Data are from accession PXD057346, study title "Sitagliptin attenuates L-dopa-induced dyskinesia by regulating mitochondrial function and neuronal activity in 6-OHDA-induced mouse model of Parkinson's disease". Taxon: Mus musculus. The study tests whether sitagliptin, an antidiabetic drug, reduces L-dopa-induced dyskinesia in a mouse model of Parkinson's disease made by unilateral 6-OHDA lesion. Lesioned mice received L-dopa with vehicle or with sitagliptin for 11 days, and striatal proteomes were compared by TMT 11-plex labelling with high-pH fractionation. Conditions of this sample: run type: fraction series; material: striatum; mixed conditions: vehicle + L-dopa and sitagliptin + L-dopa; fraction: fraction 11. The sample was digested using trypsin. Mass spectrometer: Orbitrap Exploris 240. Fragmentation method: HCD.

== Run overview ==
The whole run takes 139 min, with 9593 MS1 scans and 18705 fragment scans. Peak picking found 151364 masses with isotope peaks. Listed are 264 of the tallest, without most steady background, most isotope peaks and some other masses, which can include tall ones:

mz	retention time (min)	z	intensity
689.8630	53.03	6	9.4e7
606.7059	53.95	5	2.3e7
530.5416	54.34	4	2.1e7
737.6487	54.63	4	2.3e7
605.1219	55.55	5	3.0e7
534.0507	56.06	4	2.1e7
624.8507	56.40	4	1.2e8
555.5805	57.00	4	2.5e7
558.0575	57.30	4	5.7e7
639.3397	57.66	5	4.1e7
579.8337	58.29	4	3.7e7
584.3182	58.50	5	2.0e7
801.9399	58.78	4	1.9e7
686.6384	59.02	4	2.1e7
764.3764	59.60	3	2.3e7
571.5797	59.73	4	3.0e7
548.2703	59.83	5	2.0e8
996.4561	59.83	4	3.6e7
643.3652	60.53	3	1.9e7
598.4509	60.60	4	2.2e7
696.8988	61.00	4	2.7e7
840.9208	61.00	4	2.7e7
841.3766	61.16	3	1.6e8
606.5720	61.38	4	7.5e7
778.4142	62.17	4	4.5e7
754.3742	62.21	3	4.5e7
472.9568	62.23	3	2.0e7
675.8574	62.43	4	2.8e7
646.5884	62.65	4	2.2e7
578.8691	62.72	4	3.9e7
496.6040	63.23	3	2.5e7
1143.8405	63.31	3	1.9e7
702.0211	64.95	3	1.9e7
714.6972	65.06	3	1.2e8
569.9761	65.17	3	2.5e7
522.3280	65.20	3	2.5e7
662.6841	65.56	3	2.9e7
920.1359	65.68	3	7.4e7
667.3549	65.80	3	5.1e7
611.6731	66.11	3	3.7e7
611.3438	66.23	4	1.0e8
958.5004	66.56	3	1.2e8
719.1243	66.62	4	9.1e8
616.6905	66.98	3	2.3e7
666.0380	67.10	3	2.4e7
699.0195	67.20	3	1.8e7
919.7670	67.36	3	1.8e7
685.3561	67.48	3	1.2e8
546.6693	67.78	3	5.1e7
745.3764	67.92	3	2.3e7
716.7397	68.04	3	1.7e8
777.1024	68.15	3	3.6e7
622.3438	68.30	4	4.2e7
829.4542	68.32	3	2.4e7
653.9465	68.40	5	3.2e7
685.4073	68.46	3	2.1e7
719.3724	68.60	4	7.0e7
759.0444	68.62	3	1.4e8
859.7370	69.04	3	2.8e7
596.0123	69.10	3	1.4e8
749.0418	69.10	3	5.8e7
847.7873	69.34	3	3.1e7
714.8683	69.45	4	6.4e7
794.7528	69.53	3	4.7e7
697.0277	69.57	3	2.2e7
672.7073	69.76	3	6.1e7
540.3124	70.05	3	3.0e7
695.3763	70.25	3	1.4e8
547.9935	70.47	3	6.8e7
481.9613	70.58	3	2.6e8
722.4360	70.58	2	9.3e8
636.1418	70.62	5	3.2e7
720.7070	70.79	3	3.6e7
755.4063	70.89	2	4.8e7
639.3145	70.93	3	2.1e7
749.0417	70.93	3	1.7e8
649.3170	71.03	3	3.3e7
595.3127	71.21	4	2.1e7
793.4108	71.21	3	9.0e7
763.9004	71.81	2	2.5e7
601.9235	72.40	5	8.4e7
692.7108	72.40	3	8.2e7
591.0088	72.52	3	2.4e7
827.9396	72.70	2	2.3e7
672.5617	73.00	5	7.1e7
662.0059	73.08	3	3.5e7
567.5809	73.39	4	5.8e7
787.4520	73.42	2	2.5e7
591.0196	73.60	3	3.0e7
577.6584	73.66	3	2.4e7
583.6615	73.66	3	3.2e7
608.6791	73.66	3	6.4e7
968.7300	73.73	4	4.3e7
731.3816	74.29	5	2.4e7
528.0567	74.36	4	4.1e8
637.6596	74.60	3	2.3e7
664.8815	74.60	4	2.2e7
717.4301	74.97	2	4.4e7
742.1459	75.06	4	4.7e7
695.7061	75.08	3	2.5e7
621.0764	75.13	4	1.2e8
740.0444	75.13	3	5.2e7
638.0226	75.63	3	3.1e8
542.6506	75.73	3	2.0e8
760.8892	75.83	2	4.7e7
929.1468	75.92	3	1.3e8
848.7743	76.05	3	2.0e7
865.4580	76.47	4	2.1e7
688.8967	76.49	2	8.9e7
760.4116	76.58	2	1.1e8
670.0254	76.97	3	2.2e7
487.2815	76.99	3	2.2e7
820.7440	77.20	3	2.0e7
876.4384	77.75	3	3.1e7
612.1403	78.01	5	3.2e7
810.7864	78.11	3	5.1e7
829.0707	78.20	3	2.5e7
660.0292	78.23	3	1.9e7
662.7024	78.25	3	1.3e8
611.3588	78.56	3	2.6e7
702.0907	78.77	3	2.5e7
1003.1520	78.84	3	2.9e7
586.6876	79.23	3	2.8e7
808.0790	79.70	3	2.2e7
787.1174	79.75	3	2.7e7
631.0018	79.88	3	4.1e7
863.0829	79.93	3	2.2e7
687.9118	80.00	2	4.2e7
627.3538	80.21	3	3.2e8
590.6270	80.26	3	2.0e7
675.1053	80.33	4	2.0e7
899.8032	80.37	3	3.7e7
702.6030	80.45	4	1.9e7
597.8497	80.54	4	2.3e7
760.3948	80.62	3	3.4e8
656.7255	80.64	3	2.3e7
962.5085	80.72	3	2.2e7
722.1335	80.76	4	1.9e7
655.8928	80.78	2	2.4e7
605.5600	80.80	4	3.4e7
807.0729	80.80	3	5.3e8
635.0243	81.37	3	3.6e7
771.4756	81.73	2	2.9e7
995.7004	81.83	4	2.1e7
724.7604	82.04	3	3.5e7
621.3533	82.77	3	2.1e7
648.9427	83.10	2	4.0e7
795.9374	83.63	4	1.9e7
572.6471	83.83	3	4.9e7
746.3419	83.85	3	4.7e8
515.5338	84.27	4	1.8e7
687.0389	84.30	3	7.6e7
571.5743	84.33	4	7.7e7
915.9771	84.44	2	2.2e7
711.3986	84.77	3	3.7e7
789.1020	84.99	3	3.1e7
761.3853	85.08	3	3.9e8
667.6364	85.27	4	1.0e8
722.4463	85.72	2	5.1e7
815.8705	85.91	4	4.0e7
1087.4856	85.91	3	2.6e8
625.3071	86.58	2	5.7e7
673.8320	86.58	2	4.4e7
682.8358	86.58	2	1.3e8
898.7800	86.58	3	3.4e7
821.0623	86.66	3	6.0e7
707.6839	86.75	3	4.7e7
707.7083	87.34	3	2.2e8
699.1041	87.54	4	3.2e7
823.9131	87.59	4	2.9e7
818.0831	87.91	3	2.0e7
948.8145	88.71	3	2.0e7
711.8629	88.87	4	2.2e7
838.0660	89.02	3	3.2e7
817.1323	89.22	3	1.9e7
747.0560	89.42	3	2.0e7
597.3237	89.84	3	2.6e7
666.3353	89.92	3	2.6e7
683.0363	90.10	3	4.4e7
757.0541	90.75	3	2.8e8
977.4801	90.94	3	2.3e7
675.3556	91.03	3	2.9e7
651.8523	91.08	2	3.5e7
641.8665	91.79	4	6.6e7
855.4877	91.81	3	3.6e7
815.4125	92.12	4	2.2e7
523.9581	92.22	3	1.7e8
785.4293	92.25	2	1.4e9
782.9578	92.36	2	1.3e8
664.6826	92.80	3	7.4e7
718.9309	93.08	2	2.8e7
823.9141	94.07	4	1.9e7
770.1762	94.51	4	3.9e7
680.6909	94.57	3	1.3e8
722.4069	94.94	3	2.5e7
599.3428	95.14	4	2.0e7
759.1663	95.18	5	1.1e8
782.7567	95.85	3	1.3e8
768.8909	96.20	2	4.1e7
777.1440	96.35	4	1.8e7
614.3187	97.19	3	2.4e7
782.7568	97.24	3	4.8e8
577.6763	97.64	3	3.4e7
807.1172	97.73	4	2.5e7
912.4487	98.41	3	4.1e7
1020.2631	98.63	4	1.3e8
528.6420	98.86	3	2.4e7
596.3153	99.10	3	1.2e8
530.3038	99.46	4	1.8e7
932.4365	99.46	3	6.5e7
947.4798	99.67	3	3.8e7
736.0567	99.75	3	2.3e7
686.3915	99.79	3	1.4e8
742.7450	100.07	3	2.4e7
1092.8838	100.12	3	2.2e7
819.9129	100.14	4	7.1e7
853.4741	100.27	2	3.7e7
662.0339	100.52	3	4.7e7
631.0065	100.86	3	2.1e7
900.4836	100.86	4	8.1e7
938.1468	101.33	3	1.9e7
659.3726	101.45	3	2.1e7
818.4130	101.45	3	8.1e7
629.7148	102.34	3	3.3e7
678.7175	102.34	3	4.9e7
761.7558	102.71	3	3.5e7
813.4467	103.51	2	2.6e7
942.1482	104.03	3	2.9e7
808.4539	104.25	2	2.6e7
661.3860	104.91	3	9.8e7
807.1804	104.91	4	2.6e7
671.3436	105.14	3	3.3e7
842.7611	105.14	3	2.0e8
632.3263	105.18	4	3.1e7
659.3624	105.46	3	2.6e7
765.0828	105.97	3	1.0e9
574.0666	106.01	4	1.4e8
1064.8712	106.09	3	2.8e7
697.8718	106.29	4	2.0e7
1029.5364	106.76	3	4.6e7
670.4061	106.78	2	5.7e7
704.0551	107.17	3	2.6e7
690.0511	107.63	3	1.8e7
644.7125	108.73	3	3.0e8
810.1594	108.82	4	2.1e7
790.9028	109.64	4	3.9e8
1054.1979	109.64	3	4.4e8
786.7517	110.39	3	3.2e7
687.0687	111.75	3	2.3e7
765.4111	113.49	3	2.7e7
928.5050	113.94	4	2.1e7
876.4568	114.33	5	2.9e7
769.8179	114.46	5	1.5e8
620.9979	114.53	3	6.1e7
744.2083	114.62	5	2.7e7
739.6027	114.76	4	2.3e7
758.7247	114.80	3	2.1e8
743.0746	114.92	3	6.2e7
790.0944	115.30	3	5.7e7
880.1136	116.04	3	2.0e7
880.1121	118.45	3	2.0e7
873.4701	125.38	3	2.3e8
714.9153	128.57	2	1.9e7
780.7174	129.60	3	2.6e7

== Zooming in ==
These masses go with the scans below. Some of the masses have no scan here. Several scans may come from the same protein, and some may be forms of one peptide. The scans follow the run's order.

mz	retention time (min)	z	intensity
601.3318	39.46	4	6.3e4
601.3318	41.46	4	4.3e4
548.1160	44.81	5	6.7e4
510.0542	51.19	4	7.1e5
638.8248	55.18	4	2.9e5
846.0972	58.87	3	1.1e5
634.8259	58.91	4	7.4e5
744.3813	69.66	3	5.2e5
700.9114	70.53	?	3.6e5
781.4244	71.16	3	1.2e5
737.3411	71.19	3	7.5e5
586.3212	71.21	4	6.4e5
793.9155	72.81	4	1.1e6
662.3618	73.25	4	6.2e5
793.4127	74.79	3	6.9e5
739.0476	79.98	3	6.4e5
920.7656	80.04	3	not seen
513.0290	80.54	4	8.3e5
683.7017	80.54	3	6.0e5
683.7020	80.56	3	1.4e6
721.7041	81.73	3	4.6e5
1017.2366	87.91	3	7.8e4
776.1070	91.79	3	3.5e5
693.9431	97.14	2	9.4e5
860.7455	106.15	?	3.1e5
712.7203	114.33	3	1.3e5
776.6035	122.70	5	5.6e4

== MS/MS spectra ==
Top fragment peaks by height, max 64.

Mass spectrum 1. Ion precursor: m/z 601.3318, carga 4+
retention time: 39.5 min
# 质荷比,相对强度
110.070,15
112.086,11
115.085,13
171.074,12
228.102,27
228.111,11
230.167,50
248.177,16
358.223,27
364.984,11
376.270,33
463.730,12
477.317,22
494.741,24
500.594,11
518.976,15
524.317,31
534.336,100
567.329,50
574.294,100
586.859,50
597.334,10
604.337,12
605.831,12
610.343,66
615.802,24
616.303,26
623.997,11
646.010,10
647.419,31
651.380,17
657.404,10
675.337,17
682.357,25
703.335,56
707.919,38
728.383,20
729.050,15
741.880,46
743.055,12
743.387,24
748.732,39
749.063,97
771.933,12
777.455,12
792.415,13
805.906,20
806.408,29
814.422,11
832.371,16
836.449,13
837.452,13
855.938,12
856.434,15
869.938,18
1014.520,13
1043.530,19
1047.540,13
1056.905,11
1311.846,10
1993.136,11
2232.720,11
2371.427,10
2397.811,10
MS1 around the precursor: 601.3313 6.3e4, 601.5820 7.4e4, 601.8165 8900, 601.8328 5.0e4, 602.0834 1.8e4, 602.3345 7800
Identified fragments: y1 (376.270), y2 (477.317), y3 (534.336), y4 (647.419), y8^2 (586.859), y9^2 (651.380), y10^2 (707.919), y11^3 (524.317), y12^3 (567.329), y13^3 (610.343), b1 (358.223), b3 (574.294), b4 (703.335), b5 (832.371), b6^2 (494.741), b8^2 (615.802), b10^3 (500.594), b11^2 (814.422), y11-17^2 (777.455), b10-17^2 (741.880), b11-17^2 (805.906), b12-17^2 (869.938), a4 (675.337), imm R-17 (112.086), intact tag (230.167), b8^2 isotope (616.303), b11-17^2 isotope (806.408)
Peptide matches: {"(+229.16)-QTDEERLELRQQIGTK(+229.16)": "99%"}

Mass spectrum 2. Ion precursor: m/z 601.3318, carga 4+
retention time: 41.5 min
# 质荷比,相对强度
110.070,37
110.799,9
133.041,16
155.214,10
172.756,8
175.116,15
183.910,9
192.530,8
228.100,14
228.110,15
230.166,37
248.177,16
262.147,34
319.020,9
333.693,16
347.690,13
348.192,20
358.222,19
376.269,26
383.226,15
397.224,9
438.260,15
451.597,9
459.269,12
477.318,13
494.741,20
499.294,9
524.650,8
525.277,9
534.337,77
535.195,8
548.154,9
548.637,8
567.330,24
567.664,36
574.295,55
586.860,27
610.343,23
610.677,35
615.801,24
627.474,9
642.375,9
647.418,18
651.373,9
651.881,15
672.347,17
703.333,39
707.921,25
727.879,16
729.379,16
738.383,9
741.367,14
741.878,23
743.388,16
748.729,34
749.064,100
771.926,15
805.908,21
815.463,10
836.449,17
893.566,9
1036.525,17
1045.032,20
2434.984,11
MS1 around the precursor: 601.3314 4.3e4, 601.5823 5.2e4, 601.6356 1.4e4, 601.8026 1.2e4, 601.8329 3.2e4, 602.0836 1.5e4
The same precursor as scan 1, but 2 min later. Shared peaks include that scan's y2, y3, y4, y8^2, y9^2, y10^2, y12^3 and y13^3.
Identified fragments: y1 (376.269), y2 (477.318), y3 (534.337), y4 (647.418), y8^2 (586.860), y9^2 (651.373), y10^2 (707.921), y12^3 (567.330), y13^3 (610.343), b1 (358.222), b2 (459.269), b3 (574.295), b4 (703.333), b6^2 (494.741), b8^2 (615.801), b9^2 (672.347), y9-18^2 (642.375), b10-17^2 (741.878), b11-17^2 (805.908), intact tag (230.166), y12^3 isotope (567.664), y13^3 isotope (610.677)
Peptide matches: {"(+229.16)-QTDEERLELRQQIGTK(+229.16)": "99%"}

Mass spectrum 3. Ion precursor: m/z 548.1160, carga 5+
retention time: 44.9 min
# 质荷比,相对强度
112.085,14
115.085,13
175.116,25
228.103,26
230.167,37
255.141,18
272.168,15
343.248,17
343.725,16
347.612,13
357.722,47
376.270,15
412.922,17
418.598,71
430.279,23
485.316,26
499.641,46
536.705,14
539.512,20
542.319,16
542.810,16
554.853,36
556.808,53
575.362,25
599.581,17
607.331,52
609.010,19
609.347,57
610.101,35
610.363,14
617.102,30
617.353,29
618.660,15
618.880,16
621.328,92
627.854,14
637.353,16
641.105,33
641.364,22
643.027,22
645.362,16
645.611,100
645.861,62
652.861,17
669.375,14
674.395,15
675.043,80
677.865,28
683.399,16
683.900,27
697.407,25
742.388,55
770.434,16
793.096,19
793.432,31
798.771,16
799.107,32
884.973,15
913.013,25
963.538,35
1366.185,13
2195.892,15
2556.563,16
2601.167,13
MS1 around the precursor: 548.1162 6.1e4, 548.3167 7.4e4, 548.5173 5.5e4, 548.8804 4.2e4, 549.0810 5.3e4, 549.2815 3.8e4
Identified fragments: y1 (175.116), y2 (272.168), y6^2 (485.316), y8^3 (418.598), y11^3 (542.319), y13^2 (913.013), y13^3 (609.010), y14^2 (963.538), y15^3 (675.043), y18^3 (798.771), b1 (343.248), b2 (430.279), b4^2 (357.722), b8^2 (556.808), b9^2 (621.328), b10^2 (677.865), b11^2 (742.388), y2-17 (255.141), y7-17^2 (554.853), y8-17^2 (618.880), y9-17^2 (683.399), b4-17 (697.407), imm R-17 (112.085), intact tag (230.167), y9-17^2 isotope (683.900), y18^3 isotope (799.107)
Peptide matches: {"(+229.16)-LSQRPTAEELEQRNILK(+229.16)PR": "99%"}

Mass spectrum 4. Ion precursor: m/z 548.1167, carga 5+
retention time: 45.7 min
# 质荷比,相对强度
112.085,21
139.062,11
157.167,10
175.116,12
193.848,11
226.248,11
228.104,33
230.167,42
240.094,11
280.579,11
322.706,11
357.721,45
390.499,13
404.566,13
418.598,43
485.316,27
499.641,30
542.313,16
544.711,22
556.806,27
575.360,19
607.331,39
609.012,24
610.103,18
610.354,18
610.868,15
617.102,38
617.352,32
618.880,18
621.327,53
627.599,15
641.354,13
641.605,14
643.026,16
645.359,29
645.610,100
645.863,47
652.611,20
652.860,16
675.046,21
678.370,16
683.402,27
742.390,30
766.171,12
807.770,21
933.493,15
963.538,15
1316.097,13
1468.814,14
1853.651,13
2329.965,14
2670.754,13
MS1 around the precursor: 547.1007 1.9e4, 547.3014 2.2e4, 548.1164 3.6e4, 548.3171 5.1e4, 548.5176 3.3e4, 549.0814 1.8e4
The same precursor as scan 3. Recurring here: scan 3's b9^2, b11^2, y1, y6^2, y8^3, y13^3, y14^2 and y15^3.
Identified fragments: y1 (175.116), y6^2 (485.316), y8^3 (418.598), y13^3 (609.012), y14^2 (963.538), y15^3 (675.046), b4^2 (357.721), b8^2 (556.806), b9^2 (621.327), b11^2 (742.390), y8-17^2 (618.880), y9-17^2 (683.402), parent-17^5 (544.711), imm R-17 (112.085), intact tag (230.167)
Peptide matches: {"(+229.16)-LSQRPTAEELEQRNILK(+229.16)PR": "90%"}

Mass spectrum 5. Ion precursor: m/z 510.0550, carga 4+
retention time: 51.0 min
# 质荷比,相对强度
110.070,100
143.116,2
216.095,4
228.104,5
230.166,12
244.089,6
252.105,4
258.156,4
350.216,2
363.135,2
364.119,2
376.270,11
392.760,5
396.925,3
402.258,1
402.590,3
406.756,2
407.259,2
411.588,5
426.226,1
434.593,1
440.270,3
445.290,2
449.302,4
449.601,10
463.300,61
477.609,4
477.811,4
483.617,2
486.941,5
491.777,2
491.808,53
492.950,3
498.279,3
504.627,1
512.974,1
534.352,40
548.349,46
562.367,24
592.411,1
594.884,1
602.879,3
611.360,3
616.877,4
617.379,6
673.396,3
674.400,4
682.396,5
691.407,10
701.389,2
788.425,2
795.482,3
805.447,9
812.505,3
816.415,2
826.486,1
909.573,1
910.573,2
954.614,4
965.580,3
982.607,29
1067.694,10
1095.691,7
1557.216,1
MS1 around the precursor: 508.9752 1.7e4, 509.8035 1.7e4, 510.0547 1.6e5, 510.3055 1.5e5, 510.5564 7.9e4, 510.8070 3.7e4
Identified fragments: y1 (376.270), y2 (463.300), y3 (562.367), y4 (691.407), y5 (805.447), b2^2 (258.156), b4^2 (350.216), b5 (812.505), b5^2 (406.756), b7 (982.607), b7^2 (491.808), b8 (1095.691), b8^2 (548.349), b9^2 (616.877), b9^3 (411.588), b10^3 (449.601), y2-18 (445.290), y4-18 (673.396), y5-17 (788.425), b2-17 (498.279), b3-17 (611.360), b4-17 (682.396), b5-17 (795.482), b7-17 (965.580), a7 (954.614), a8 (1067.694), int. NE-28 (216.095), int. NE (244.089), int. HN (252.105), imm H (110.070), intact tag (230.166), b9^2 isotope (617.379)
Peptide matches: {"(+229.16)-ERLAILGIHNEVSK(+229.16)": "98%"}

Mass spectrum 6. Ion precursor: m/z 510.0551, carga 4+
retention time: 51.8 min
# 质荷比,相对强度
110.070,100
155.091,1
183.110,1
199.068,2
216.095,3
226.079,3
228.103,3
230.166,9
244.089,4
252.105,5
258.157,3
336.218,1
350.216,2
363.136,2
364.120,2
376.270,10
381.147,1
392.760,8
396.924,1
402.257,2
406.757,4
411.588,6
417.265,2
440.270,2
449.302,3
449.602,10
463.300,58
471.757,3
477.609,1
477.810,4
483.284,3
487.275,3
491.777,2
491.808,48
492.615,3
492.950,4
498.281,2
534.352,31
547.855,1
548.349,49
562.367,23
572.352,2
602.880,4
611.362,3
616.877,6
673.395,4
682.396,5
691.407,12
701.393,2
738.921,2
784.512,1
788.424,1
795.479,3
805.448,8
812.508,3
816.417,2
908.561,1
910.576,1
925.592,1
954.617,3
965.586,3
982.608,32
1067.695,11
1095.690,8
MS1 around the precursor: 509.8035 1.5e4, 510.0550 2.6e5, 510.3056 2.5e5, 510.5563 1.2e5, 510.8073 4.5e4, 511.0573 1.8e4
Same precursor as scan 5. The peaks in common include scan 5's b9^2, b9^3, b10^3, y1, y2, y3, y4 and y5.
Identified fragments: y1 (376.270), y2 (463.300), y3 (562.367), y4 (691.407), y5 (805.448), y6^2 (471.757), b2^2 (258.157), b4^2 (350.216), b5 (812.508), b5^2 (406.757), b6 (925.592), b7 (982.608), b7^2 (491.808), b8 (1095.690), b8^2 (548.349), b9^2 (616.877), b9^3 (411.588), b10^3 (449.602), b11^3 (492.615), y4-18 (673.395), y5-17 (788.424), b2-17 (498.281), b3-17 (611.362), b4-17 (682.396), b5-17 (795.479), b6-17 (908.561), b7-17 (965.586), a5 (784.512), a7 (954.617), a8 (1067.695), int. NE-28 (216.095), int. NE-18 (226.079), int. NE (244.089), int. HN (252.105), int. HNE-18 (363.136), int. HNE (381.147), imm H (110.070), intact tag (230.166), b11^3 isotope (492.950)
Peptide matches: {"(+229.16)-ERLAILGIHNEVSK(+229.16)": "98%"}

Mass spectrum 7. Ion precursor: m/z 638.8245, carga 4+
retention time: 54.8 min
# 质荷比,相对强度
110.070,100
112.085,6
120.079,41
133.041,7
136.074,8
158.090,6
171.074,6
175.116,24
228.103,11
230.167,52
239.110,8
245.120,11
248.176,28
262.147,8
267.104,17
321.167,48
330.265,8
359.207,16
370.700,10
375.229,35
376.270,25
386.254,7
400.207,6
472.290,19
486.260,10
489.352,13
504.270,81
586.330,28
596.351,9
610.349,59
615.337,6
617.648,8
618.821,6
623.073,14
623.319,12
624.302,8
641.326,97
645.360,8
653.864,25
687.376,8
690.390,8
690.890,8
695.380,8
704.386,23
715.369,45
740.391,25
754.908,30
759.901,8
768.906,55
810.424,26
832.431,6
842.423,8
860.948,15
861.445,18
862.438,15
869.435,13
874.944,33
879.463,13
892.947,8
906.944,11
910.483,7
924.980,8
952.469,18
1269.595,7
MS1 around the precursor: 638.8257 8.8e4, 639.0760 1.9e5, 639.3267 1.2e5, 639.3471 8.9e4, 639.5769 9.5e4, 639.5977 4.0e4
Identified fragments: y1 (175.116), y2 (262.147), y3 (375.229), y4 (504.270), y5 (641.326), y5^2 (321.167), y6 (740.391), y6^2 (370.700), y7 (869.435), b1 (359.207), b2 (472.290), b3 (586.330), b4 (715.369), b5 (862.438), b6^2 (610.349), b7^2 (653.864), b8^2 (704.386), b9^2 (768.906), b10^2 (842.423), b11^2 (906.944), y1-17 (158.090), y2-17 (245.120), y4-18 (486.260), y5-18 (623.319), y5-17 (624.302), y8-64 (952.469), y11-64 (1269.595), b8-18^2 (695.380), b9-18^2 (759.901), a4 (687.376), int. HE-28 (239.110), int. HE (267.104), imm H (110.070), imm R-17 (112.085), imm F (120.079), intact tag (230.167)
Peptide matches: {"(+229.16)-ELNEFK(+229.16)STEM(+15.99)EVHELSR": "99%"}

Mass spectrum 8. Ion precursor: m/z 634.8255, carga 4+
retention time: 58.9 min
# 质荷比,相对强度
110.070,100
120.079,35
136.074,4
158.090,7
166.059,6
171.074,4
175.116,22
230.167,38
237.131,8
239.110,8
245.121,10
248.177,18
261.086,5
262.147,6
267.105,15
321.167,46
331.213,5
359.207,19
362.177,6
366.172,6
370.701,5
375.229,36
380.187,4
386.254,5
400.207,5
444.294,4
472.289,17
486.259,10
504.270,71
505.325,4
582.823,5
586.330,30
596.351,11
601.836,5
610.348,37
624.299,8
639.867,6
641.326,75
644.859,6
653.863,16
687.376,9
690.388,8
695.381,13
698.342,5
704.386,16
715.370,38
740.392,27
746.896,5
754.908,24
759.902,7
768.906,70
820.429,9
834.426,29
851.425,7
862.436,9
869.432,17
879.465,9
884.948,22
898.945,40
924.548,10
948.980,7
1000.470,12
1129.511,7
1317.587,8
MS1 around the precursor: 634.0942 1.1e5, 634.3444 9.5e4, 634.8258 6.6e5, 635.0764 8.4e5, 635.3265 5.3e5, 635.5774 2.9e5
Relative to scan 7, the neutral mass is about 16.00 Da lighter. Recurring here: scan 7's y2, y3, y4, y5, y5^2, y6, y6^2 and y7. Shifted by that mass, divided by the ion's charge: scan 7's b10^2 to 834.426, b11^2 to 898.945.
Identified fragments: y1 (175.116), y2 (262.147), y3 (375.229), y4 (504.270), y5 (641.326), y5^2 (321.167), y6 (740.392), y6^2 (370.701), y7 (869.432), y8 (1000.470), y9 (1129.511), y11 (1317.587), b1 (359.207), b2 (472.289), b3 (586.330), b4 (715.370), b5 (862.436), b6^2 (610.348), b7^2 (653.863), b8^2 (704.386), b9^2 (768.906), b10^2 (834.426), b11^2 (898.945), y1-17 (158.090), y2-17 (245.121), y4-18 (486.259), y5-17 (624.299), y7-18 (851.425), b4-17 (698.342), b6-17^2 (601.836), b7-18^2 (644.859), b8-18^2 (695.381), b9-18^2 (759.902), a1 (331.213), a2 (444.294), a4 (687.376), int. VH (237.131), int. HE-28 (239.110), int. EM (261.086), int. HE (267.105), int. HEL-18 (362.177), int. EVH (366.172), int. HEL (380.187), int. FK(+229.16) (505.325), imm H (110.070), imm F (120.079), intact tag (230.167)
Peptide matches: {"(+229.16)-ELNEFK(+229.16)STEMEVHELSR": "99%"}

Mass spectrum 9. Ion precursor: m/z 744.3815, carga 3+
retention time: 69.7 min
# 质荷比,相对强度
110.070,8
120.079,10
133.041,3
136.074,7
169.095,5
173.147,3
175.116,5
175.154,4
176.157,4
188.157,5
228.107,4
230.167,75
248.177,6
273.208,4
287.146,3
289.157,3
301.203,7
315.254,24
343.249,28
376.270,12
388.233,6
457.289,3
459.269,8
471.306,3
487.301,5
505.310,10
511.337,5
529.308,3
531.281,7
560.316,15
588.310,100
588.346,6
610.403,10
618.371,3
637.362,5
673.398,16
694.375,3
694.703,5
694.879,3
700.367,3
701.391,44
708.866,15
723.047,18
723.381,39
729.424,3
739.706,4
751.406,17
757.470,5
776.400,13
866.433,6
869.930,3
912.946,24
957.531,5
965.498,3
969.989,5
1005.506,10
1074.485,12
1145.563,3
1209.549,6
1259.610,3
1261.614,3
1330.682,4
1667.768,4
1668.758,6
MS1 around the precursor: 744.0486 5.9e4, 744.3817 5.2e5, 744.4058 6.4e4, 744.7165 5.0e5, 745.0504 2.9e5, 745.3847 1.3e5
Identified fragments: y1 (376.270), y2 (505.310), b1 (343.249), b3 (511.337), b4 (610.403), b5 (757.470), b6^2 (457.289), b10^2 (708.866), y2-18 (487.301), y3-64 (588.346), y4-64 (751.406), y5-64 (866.433), y6-64 (965.498), a1 (315.254), parent-64^3 (723.047), imm F (120.079), imm C(cam) (133.041), imm Y (136.074), intact tag (230.167), parent-64^3 isotope (723.381)
Peptide matches: {"(+229.16)-LPAVFREC(+57.02)VDYM(+15.99)EK(+229.16)": "99%"}

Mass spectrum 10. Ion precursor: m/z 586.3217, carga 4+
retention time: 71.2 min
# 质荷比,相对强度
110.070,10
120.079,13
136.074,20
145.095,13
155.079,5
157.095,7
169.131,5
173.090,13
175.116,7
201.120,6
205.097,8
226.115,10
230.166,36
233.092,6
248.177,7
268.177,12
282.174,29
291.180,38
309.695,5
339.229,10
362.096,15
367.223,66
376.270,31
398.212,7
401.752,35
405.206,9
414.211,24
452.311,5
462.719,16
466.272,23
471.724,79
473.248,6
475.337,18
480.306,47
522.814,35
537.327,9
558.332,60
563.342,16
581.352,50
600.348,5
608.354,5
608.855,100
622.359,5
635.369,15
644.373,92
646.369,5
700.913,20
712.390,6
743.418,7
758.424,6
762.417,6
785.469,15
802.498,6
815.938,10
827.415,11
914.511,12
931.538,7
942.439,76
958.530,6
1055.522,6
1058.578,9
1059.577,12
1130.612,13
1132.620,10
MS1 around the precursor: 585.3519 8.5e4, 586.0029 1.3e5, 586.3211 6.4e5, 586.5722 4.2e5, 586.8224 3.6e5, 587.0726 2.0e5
Identified fragments: y1 (376.270), y2 (475.337), y5 (802.498), y5^2 (401.752), y6 (931.538), y6^2 (466.272), y7^2 (522.814), y8^2 (558.332), y9^2 (608.855), y10^2 (644.373), y11^2 (700.913), y12^2 (758.424), y13^2 (815.938), b1 (367.223), b2 (480.306), b3 (581.352), b3^2 (291.180), b4 (712.390), b5 (827.415), b5^2 (414.211), b6 (942.439), b6^2 (471.724), b7 (1055.522), y5-17 (785.469), y6-17 (914.511), y10-18^2 (635.369), b3-18 (563.342), b3-18^2 (282.174), b5-18^2 (405.206), b6-18^2 (462.719), a1 (339.229), a2 (452.311), int. AT-28 (145.095), int. AT-18 (155.079), int. AT (173.090), int. TM-28 (205.097), int. TM (233.092), int. MDD (362.096), imm H (110.070), intact tag (230.166)
Peptide matches: {"(+229.16)-HLTMDDLATALEGNRVK(+229.16)": "99%"}

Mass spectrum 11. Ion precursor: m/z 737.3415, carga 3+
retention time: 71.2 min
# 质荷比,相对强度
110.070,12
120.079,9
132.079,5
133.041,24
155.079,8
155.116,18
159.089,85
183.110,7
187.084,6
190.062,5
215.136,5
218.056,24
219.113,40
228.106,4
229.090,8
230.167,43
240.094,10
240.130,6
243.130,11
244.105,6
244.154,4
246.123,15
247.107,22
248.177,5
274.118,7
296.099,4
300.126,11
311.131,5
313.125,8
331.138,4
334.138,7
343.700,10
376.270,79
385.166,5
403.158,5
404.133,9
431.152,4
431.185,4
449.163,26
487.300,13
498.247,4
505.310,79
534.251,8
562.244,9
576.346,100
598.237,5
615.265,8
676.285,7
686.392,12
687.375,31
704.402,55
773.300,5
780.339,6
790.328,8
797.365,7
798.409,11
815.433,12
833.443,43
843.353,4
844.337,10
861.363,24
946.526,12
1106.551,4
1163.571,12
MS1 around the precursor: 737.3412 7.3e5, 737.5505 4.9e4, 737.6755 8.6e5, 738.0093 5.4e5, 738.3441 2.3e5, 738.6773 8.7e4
Identified fragments: y1 (376.270), y2 (505.310), y3 (576.346), y4 (704.402), y5 (833.443), y6 (946.526), y7 (1106.551), y8 (1163.571), b2 (247.107), b3 (334.138), b4 (449.163), b5 (562.244), b6 (676.285), b7 (790.328), b8 (861.363), y2-18 (487.300), y2-18^2 (244.154), y4-18 (686.392), y4-17 (687.375), y4-18^2 (343.700), y5-18 (815.433), b2-64 (183.110), b4-64 (385.166), b4-18 (431.152), b5-64 (498.247), b7-17 (773.300), b8-64 (797.365), b8-18 (843.353), b8-17 (844.337), a2 (219.113), a5 (534.251), int. GC(+57.02)-28 (190.062), int. LE-28 (215.136), int. GC(+57.02) (218.056), int. NN (229.090), int. LE (243.130), int. WG (244.105), int. C(+57.02)L-28 (246.123), int. C(+57.02)L (274.118), int. NNA (300.126), int. GC(+57.02)L (331.138), int. C(+57.02)LE (403.158), int. WGC(+57.02) (404.133), imm C(cam) (133.041), imm W (159.089), intact tag (230.167)
Peptide matches: {"M(+15.99)VSDINNAWGC(+57.02)LEQAEK(+229.16)": "99%"}

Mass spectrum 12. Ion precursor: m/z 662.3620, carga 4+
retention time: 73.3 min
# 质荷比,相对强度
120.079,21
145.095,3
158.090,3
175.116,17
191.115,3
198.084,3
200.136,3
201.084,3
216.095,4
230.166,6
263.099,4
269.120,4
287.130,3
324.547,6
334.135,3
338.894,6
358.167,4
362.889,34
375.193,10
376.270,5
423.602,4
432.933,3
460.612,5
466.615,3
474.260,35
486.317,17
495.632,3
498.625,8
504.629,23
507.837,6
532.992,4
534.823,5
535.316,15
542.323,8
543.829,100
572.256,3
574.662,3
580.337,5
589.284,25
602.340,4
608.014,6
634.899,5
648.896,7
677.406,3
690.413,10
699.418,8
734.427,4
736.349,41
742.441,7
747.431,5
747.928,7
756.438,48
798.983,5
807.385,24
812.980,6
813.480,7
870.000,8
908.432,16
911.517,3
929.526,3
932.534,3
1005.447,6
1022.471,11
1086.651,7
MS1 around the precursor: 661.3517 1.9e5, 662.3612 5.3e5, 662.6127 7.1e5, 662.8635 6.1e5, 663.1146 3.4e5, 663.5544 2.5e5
Identified fragments: y1 (175.116), y3 (375.193), y4 (474.260), y5 (589.284), y6 (736.349), y7 (807.385), y8 (908.432), y9 (1022.471), b4^2 (486.317), b4^3 (324.547), b5 (1086.651), b5^2 (543.829), b5^3 (362.889), b7^2 (648.896), b7^3 (432.933), b8^2 (699.418), b8^3 (466.615), b9^2 (756.438), b9^3 (504.629), b10^2 (812.980), b10^3 (542.323), b11^2 (870.000), b11^3 (580.337), y1-17 (158.090), y2-17 (287.130), y3-17 (358.167), y5-17 (572.256), y9-17 (1005.447), b5-18^2 (534.823), b5-17^2 (535.316), b8-18^2 (690.413), b9-18^2 (747.431), b9-17^2 (747.928), b12-18^2 (911.517), int. TN-18 (198.084), int. AE (201.084), int. TN (216.095), int. FD (263.099), int. AFD (334.135), imm F (120.079), intact tag (230.166), b10^2 isotope (813.480)
Peptide matches: {"(+229.16)-LRK(+229.16)DDPLTNLNTAFDVAER": "99%"}

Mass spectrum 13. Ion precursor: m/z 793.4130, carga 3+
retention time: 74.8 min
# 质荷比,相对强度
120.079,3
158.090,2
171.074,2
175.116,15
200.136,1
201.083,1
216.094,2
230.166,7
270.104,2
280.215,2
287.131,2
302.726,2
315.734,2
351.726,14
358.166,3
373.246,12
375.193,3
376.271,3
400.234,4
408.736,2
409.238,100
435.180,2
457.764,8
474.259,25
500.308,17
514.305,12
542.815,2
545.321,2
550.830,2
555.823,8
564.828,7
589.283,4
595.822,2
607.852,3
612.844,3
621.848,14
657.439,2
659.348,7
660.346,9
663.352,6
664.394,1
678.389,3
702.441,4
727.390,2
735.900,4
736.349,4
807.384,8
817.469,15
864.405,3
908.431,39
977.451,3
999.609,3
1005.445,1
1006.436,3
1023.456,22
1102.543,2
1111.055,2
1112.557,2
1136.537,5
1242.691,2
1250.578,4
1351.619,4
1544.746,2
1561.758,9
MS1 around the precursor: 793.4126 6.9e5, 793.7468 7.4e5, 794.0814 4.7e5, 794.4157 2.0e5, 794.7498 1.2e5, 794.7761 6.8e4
Compared with scan 12, this peptide measures about 268.20 Da lighter. The peaks in common include that scan's y1, y3, y4, y5, y6, y7 and y8. Shifted by that mass, divided by the ion's charge: that scan's b11^2 to 735.900 (b9^2 here).
Identified fragments: y1 (175.116), y3 (375.193), y4 (474.259), y5 (589.283), y6 (736.349), y7 (807.384), y8 (908.431), y9 (1023.456), y10 (1136.537), y11 (1250.578), y12 (1351.619), y14 (1561.758), b2 (702.441), b2^2 (351.726), b3 (817.469), b3^2 (409.238), b4^2 (457.764), b5^2 (514.305), b6^2 (564.828), b7 (1242.691), b7^2 (621.848), b8^2 (678.389), b9^2 (735.900), y1-17 (158.090), y2-17 (287.131), y3-17 (358.166), y9-18 (1005.445), y9-17 (1006.436), y14-17 (1544.746), b3-18^2 (400.234), b6-18^2 (555.823), b7-18^2 (612.844), b9-17^2 (727.390), int. AE (201.083), int. TN (216.094), int. N(+0.98)TAF (435.180), imm F (120.079), intact tag (230.166)
Peptide matches: {"(+229.16)-K(+229.16)DDPLTNLN(+0.98)TAFDVAER": "99%"}

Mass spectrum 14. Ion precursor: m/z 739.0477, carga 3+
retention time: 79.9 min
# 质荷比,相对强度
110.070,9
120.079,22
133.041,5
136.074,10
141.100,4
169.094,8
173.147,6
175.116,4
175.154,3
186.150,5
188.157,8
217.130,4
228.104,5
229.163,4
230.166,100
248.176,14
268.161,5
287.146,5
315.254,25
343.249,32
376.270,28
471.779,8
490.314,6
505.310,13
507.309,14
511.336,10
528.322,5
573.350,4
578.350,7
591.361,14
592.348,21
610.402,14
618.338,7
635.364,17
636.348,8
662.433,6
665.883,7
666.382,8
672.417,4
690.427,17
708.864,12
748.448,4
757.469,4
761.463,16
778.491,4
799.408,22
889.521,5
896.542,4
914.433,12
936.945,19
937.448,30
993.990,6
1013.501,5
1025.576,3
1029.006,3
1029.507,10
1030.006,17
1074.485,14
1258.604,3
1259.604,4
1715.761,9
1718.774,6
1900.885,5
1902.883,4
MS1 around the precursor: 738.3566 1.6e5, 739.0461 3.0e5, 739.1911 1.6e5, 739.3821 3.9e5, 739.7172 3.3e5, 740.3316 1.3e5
Against scan 9, this peptide measures about 16.00 Da lighter. The peaks in common include that scan's b1, b3, b4, b5, b10^2, y1 and y2.
Identified fragments: y1 (376.270), y2 (505.310), y3 (636.348), y4 (799.408), y5 (914.433), y6 (1013.501), y13^2 (936.945), b1 (343.249), b3 (511.336), b4 (610.402), b5 (757.469), b10^2 (708.864), y3-18 (618.338), b6-17 (896.542), b7-17 (1025.576), a1 (315.254), int. PAV (268.161), imm F (120.079), imm C(cam) (133.041), imm Y (136.074), intact tag (230.166), y13^2 isotope (937.448)
Peptide matches: {"(+229.16)-LPAVFREC(+57.02)VDYMEK(+229.16)": "99%"}

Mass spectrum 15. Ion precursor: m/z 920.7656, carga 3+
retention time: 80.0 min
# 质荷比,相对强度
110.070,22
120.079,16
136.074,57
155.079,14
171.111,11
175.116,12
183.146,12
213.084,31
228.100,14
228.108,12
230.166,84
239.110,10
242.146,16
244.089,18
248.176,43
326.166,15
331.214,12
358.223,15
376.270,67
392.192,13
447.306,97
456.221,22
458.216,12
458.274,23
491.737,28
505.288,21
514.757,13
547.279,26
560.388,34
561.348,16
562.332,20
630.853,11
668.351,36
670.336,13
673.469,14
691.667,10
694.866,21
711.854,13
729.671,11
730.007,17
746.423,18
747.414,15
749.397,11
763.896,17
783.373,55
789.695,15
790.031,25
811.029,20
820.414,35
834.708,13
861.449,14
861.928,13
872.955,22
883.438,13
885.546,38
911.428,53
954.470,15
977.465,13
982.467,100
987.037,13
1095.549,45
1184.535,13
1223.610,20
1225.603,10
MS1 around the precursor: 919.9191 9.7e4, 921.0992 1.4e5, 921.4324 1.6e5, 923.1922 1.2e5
Identified fragments: y1 (376.270), y2 (447.306), y3 (562.332), y5 (747.414), y7 (977.465), b1 (358.223), b2 (505.288), b3 (668.351), b4 (783.373), b5 (911.428), b6 (982.467), b7 (1095.549), b8 (1223.610), a5 (883.438), a6 (954.470), int. AV (171.111), int. LQ (242.146), int. DQ (244.089), imm F (120.079), imm Y (136.074), intact tag (230.166)
Peptide matches: {"(+229.16)-QFYDQALQQAVM(+15.99)DDDANN(+0.98)AK(+229.16)": "40%", "(+229.16)-QFYDQALQQAVM(+15.99)DDDANNAK(+229.16) at M+1": "15%", "(+229.16)-QFYDQALQQAVM(+15.99)DDDAN(+0.98)NAK(+229.16)": "15%"}

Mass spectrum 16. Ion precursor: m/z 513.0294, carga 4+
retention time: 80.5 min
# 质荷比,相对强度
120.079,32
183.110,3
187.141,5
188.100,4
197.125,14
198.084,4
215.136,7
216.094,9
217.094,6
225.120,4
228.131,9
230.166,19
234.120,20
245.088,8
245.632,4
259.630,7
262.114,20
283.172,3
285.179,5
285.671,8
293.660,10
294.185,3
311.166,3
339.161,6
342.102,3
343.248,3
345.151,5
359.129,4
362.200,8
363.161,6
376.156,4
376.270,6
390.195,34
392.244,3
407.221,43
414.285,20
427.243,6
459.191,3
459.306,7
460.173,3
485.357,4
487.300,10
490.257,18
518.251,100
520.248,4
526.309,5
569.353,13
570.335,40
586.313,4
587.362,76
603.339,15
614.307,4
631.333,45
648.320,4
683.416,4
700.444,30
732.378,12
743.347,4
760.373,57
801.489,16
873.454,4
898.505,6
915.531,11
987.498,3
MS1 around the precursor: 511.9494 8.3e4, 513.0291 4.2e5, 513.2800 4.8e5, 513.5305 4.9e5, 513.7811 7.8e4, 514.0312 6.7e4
Identified fragments: y1 (376.270), y2 (459.306), y3 (587.362), y3^2 (294.185), y4 (700.444), y5 (801.489), y6 (915.531), b1 (390.195), b2 (518.251), b3 (631.333), b4 (760.373), b5 (873.454), b6 (987.498), y3-18 (569.353), y3-17 (570.335), y3-18^2 (285.179), y3-17^2 (285.671), y4-17 (683.416), y5-18^2 (392.244), y6-17 (898.505), b3-17 (614.307), b4-17 (743.347), a1 (362.200), a2 (490.257), a3 (603.339), a4 (732.378), int. TL-28 (187.141), int. NT-28 (188.100), int. TL-18 (197.125), int. NT-18 (198.084), int. TL (215.136), int. NT (216.094), int. IN (228.131), int. NF-28 (234.120), int. NF (262.114), int. FNT-18 (345.151), int. FNT (363.161), int. NFN (376.156), imm F (120.079), intact tag (230.166)
Peptide matches: {"(+229.16)-C(+57.02)QLEINFNTLQT(-18.01)K(+229.16)": "90%"}

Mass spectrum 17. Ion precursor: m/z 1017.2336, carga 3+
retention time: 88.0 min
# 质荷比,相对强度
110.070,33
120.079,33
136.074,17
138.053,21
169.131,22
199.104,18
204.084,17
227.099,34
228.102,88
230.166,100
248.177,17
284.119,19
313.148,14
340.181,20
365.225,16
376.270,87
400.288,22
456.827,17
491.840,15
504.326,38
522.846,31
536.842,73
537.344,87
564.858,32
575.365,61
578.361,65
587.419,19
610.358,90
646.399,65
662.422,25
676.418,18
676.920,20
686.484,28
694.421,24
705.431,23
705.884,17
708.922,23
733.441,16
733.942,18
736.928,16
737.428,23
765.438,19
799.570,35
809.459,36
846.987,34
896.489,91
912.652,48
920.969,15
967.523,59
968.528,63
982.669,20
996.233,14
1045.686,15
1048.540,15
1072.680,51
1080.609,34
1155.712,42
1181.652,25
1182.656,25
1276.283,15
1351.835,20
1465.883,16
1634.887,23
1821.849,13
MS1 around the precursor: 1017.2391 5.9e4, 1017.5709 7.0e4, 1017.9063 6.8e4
Identified fragments: y1 (376.270), y2 (504.326), y3 (575.365), y4 (646.399), y5 (809.459), y6 (896.489), y7 (967.523), y8 (1080.609), y9 (1181.652), b1 (587.419), b2 (686.484), b3 (799.570), b3^2 (400.288), b4 (912.652), b4^2 (456.827), b5 (1072.680), b5^2 (536.842), b6^2 (610.358), b9^2 (736.928), b10^2 (765.438), b6-64 (1155.712), b8-64 (1351.835), b10-64 (1465.883), int. PE-28 (199.104), int. PE (227.099), int. GPE (284.119), int. PEL (340.181), imm Y (136.074), intact tag (230.166), b5^2 isotope (537.344), b9^2 isotope (737.428), y7 isotope (968.528), y9 isotope (1182.656)
Peptide matches: {"(+229.16)-K(+229.16)VLIC(+57.02)M(+15.99)PVGGPELTLASYAAQK(+229.16)": "99%"}

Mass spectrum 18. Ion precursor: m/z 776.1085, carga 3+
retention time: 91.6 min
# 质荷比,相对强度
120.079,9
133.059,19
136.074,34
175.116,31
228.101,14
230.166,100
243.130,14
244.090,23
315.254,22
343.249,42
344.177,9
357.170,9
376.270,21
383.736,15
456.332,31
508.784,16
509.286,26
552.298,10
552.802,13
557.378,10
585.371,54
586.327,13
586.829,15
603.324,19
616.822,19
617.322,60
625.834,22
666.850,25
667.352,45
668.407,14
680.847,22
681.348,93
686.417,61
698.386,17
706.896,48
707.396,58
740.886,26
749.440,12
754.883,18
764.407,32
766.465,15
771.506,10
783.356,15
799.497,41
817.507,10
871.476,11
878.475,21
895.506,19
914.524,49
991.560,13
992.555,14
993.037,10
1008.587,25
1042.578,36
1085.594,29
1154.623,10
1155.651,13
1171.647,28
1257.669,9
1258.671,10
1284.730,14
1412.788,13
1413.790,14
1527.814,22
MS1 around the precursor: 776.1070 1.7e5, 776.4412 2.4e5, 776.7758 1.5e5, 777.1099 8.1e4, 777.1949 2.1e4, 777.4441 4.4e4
Identified fragments: y1 (175.116), y4 (766.465), y4^2 (383.736), y5 (895.506), y6 (1008.587), y7 (1171.647), y7^2 (586.327), y8 (1284.730), y9 (1412.788), y9^2 (706.896), y10 (1527.814), y10^2 (764.407), y12^2 (871.476), b1 (343.249), b2 (456.332), b3 (585.371), b4 (686.417), b5 (799.497), b6 (914.524), b7 (1042.578), y4-17 (749.440), y5-17 (878.475), y6-17 (991.560), y7-17 (1154.623), y9-17^2 (698.386), b4-18 (668.407), b10-18 (1413.790), a1 (315.254), a3 (557.378), a5 (771.506), int. LE (243.130), int. DQ (244.090), int. LET (344.177), int. IDQ (357.170), imm Y (136.074), intact tag (230.166), y7^2 isotope (586.829), y9^2 isotope (707.396), y6-17 isotope (992.555)
Peptide matches: {"(+229.16)-LLETIDQLYLEYAK(+229.16)R": "99%"}

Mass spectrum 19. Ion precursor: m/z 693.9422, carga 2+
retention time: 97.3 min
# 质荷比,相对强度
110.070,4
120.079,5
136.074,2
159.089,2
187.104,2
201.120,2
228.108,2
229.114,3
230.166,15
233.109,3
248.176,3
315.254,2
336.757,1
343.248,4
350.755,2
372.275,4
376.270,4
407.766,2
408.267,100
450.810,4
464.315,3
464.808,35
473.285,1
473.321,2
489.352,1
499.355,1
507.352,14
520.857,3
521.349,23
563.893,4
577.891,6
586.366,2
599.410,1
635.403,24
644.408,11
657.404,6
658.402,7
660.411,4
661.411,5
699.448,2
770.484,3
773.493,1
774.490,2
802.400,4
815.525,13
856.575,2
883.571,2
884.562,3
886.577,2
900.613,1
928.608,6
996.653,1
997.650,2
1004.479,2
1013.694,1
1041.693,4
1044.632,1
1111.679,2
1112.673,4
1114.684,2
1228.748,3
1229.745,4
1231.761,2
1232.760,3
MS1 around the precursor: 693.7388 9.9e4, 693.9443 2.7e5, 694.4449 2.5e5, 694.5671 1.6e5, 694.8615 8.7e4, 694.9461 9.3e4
Identified fragments: y2 (233.109), y7 (1044.632), b1 (343.248), b3 (815.525), b4 (928.608), b4^2 (464.808), b5 (1041.693), b5^2 (521.349), b6^2 (577.891), b7^2 (635.403), a1 (315.254), a4 (900.613), a5 (1013.694), int. K(+229.16)DI (586.366), int. K(+229.16)DII (699.448), intact tag (230.166)
Peptide matches: {"(+229.16)-LK(+229.16)DIILDV": "95%"}

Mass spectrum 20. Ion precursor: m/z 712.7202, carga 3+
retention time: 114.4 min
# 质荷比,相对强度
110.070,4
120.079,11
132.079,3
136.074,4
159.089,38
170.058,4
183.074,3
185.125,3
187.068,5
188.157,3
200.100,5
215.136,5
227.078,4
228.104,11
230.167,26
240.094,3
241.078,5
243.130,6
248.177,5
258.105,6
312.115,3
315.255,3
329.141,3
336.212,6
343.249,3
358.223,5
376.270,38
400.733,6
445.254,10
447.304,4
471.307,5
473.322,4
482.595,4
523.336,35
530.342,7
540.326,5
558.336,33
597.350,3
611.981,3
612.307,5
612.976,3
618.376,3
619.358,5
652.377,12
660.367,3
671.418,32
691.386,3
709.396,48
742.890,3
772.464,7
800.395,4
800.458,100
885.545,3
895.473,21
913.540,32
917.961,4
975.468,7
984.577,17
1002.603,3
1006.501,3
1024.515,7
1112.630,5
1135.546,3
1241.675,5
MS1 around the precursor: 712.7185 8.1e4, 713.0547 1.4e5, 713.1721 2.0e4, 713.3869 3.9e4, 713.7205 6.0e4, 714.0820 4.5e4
Identified fragments: y1 (376.270), y2 (523.336), y3 (652.377), y4 (709.396), y5 (895.473), y6 (1024.515), y8^2 (612.307), b1 (358.223), b2 (445.254), b3 (558.336), b4 (671.418), b5 (800.458), b6 (913.540), b7 (984.577), b8 (1112.630), b9 (1241.675), y4-18 (691.386), y6-18 (1006.501), y7-17 (1135.546), b3-18 (540.326), a3 (530.342), a5 (772.464), a6 (885.545), int. LA (185.125), int. GE (187.068), int. AQ (200.100), int. LE-28 (215.136), int. LE (243.130), int. QQ(+0.98) (258.105), int. AQQ(+0.98) (329.141), imm F (120.079), imm W (159.089), intact tag (230.167)
Peptide matches: {"(+229.16)-QSILELAQQ(+0.98)WGEFK(+229.16)": "99%"}

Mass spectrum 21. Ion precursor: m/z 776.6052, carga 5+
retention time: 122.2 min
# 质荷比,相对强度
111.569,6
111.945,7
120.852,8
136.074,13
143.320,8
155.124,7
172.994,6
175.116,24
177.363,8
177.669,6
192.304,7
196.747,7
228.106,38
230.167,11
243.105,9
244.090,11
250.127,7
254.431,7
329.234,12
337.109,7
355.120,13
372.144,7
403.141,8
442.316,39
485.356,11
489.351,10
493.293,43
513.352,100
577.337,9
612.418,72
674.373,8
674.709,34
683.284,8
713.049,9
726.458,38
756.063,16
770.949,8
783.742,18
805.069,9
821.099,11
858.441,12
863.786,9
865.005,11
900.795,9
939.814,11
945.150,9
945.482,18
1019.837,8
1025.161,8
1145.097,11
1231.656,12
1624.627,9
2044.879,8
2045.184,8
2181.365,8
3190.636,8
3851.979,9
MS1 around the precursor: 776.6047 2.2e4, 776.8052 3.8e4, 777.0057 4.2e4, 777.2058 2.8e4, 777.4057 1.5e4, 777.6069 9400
Identified fragments: y1 (175.116), y7^2 (493.293), y12^2 (865.005), y14^3 (674.373), b1 (329.234), b2 (442.316), b3 (513.352), b4 (612.418), b5 (726.458), a3 (485.356), int. NQ (243.105), int. EN (244.090), int. NQE (372.144), imm Y (136.074), intact tag (230.167)
Peptide matches: {"(+229.16)-VLAVNQENEQLM(+15.99)EDYEK(+229.16)LASDLLEWIRR": "90%"}

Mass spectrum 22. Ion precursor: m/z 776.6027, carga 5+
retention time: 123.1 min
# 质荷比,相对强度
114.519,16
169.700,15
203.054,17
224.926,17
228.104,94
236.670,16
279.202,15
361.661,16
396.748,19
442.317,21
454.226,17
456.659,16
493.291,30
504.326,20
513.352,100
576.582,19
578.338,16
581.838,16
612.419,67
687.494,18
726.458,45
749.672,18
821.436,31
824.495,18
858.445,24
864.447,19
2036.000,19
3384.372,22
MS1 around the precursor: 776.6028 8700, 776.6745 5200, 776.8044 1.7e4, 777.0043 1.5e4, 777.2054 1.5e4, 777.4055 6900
Same precursor as scan 21. Recurring here: that scan's b2, b3, b4, b5 and y7^2.
Identified fragments: y7^2 (493.291), b2 (442.317), b3 (513.352), b4 (612.419), b5 (726.458)
Peptide matches: {"(+229.16)-VLAVNQENEQLM(+15.99)EDYEK(+229.16)LASDLLEWIRR": "60%"}

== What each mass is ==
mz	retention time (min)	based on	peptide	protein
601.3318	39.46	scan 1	(+229.16)-QTDEERLELRQQIGTK(+229.16)	Phactr1
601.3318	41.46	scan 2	(+229.16)-QTDEERLELRQQIGTK(+229.16)	Phactr1
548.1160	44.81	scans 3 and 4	(+229.16)-LSQRPTAEELEQRNILK(+229.16)PR	Phactr1
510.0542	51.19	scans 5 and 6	(+229.16)-ERLAILGIHNEVSK(+229.16)	Actn1
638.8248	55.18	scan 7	(+229.16)-ELNEFK(+229.16)STEM(+15.99)EVHELSR	Phactr1
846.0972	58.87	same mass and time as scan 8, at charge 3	(+229.16)-ELNEFK(+229.16)STEMEVHELSR	Phactr1
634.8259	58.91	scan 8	(+229.16)-ELNEFK(+229.16)STEMEVHELSR	Phactr1
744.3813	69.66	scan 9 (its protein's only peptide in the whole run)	(+229.16)-LPAVFREC(+57.02)VDYM(+15.99)EK(+229.16)	Ralbp1 (rests on one peptide)
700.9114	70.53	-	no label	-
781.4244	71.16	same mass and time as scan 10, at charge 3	(+229.16)-HLTMDDLATALEGNRVK(+229.16)	Bcat1
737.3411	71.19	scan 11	M(+15.99)VSDINNAWGC(+57.02)LEQAEK(+229.16)	Actn1
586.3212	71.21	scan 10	(+229.16)-HLTMDDLATALEGNRVK(+229.16)	Bcat1
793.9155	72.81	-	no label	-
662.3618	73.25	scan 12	(+229.16)-LRK(+229.16)DDPLTNLNTAFDVAER	Actn1
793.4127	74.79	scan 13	(+229.16)-K(+229.16)DDPLTNLN(+0.98)TAFDVAER	Actn1
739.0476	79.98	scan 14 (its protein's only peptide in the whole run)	(+229.16)-LPAVFREC(+57.02)VDYMEK(+229.16)	Ralbp1 (rests on one peptide)
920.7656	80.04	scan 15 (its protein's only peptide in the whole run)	(+229.16)-QFYDQALQQAVM(+15.99)DDDANN(+0.98)AK(+229.16) (only a guess)	Cd81, if the peptide is right (rests on one peptide)
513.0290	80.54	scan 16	(+229.16)-C(+57.02)QLEINFNTLQT(-18.01)K(+229.16)	Actn1 (or a close relative)
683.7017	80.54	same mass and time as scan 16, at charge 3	(+229.16)-C(+57.02)QLEINFNTLQT(-18.01)K(+229.16)	Actn1 (or a close relative)
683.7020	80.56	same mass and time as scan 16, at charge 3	(+229.16)-C(+57.02)QLEINFNTLQT(-18.01)K(+229.16)	Actn1 (or a close relative)
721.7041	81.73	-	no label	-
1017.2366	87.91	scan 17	(+229.16)-K(+229.16)VLIC(+57.02)M(+15.99)PVGGPELTLASYAAQK(+229.16)	Phactr1
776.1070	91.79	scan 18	(+229.16)-LLETIDQLYLEYAK(+229.16)R	Actn1
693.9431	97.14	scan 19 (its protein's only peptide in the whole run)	(+229.16)-LK(+229.16)DIILDV	Rlig1 (rests on one peptide)
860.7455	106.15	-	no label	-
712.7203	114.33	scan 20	(+229.16)-QSILELAQQ(+0.98)WGEFK(+229.16)	Bcat1
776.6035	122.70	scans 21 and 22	(+229.16)-VLAVNQENEQLM(+15.99)EDYEK(+229.16)LASDLLEWIRR	Actn1

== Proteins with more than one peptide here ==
- Scans 1, 2, 3, 4, 7, 8 and 17: 4 peptides of Phosphatase and actin regulator 1 (Phactr1, Q2M3X8). These scans cover residues 244-265, 446-461, 466-484 and 556-572 of its 580 residues.
- Scans 5, 6, 11, 12, 13, 16, 18 and 21: 7 peptides of Alpha-actinin-1 (Actn1, Q7TPR4). These scans cover residues 196-214, 265-292, 332-344, 360-376, 503-517 and 564-577 of its 892 residues. 1 of the peptides could also come from a close relative. Scan 22 may belong here too.
- Scans 10 and 20: 2 peptides of Branched-chain-amino-acid aminotransferase, cytosolic (Bcat1, P24288). These scans cover residues 292-305 and 310-326 of its 386 residues.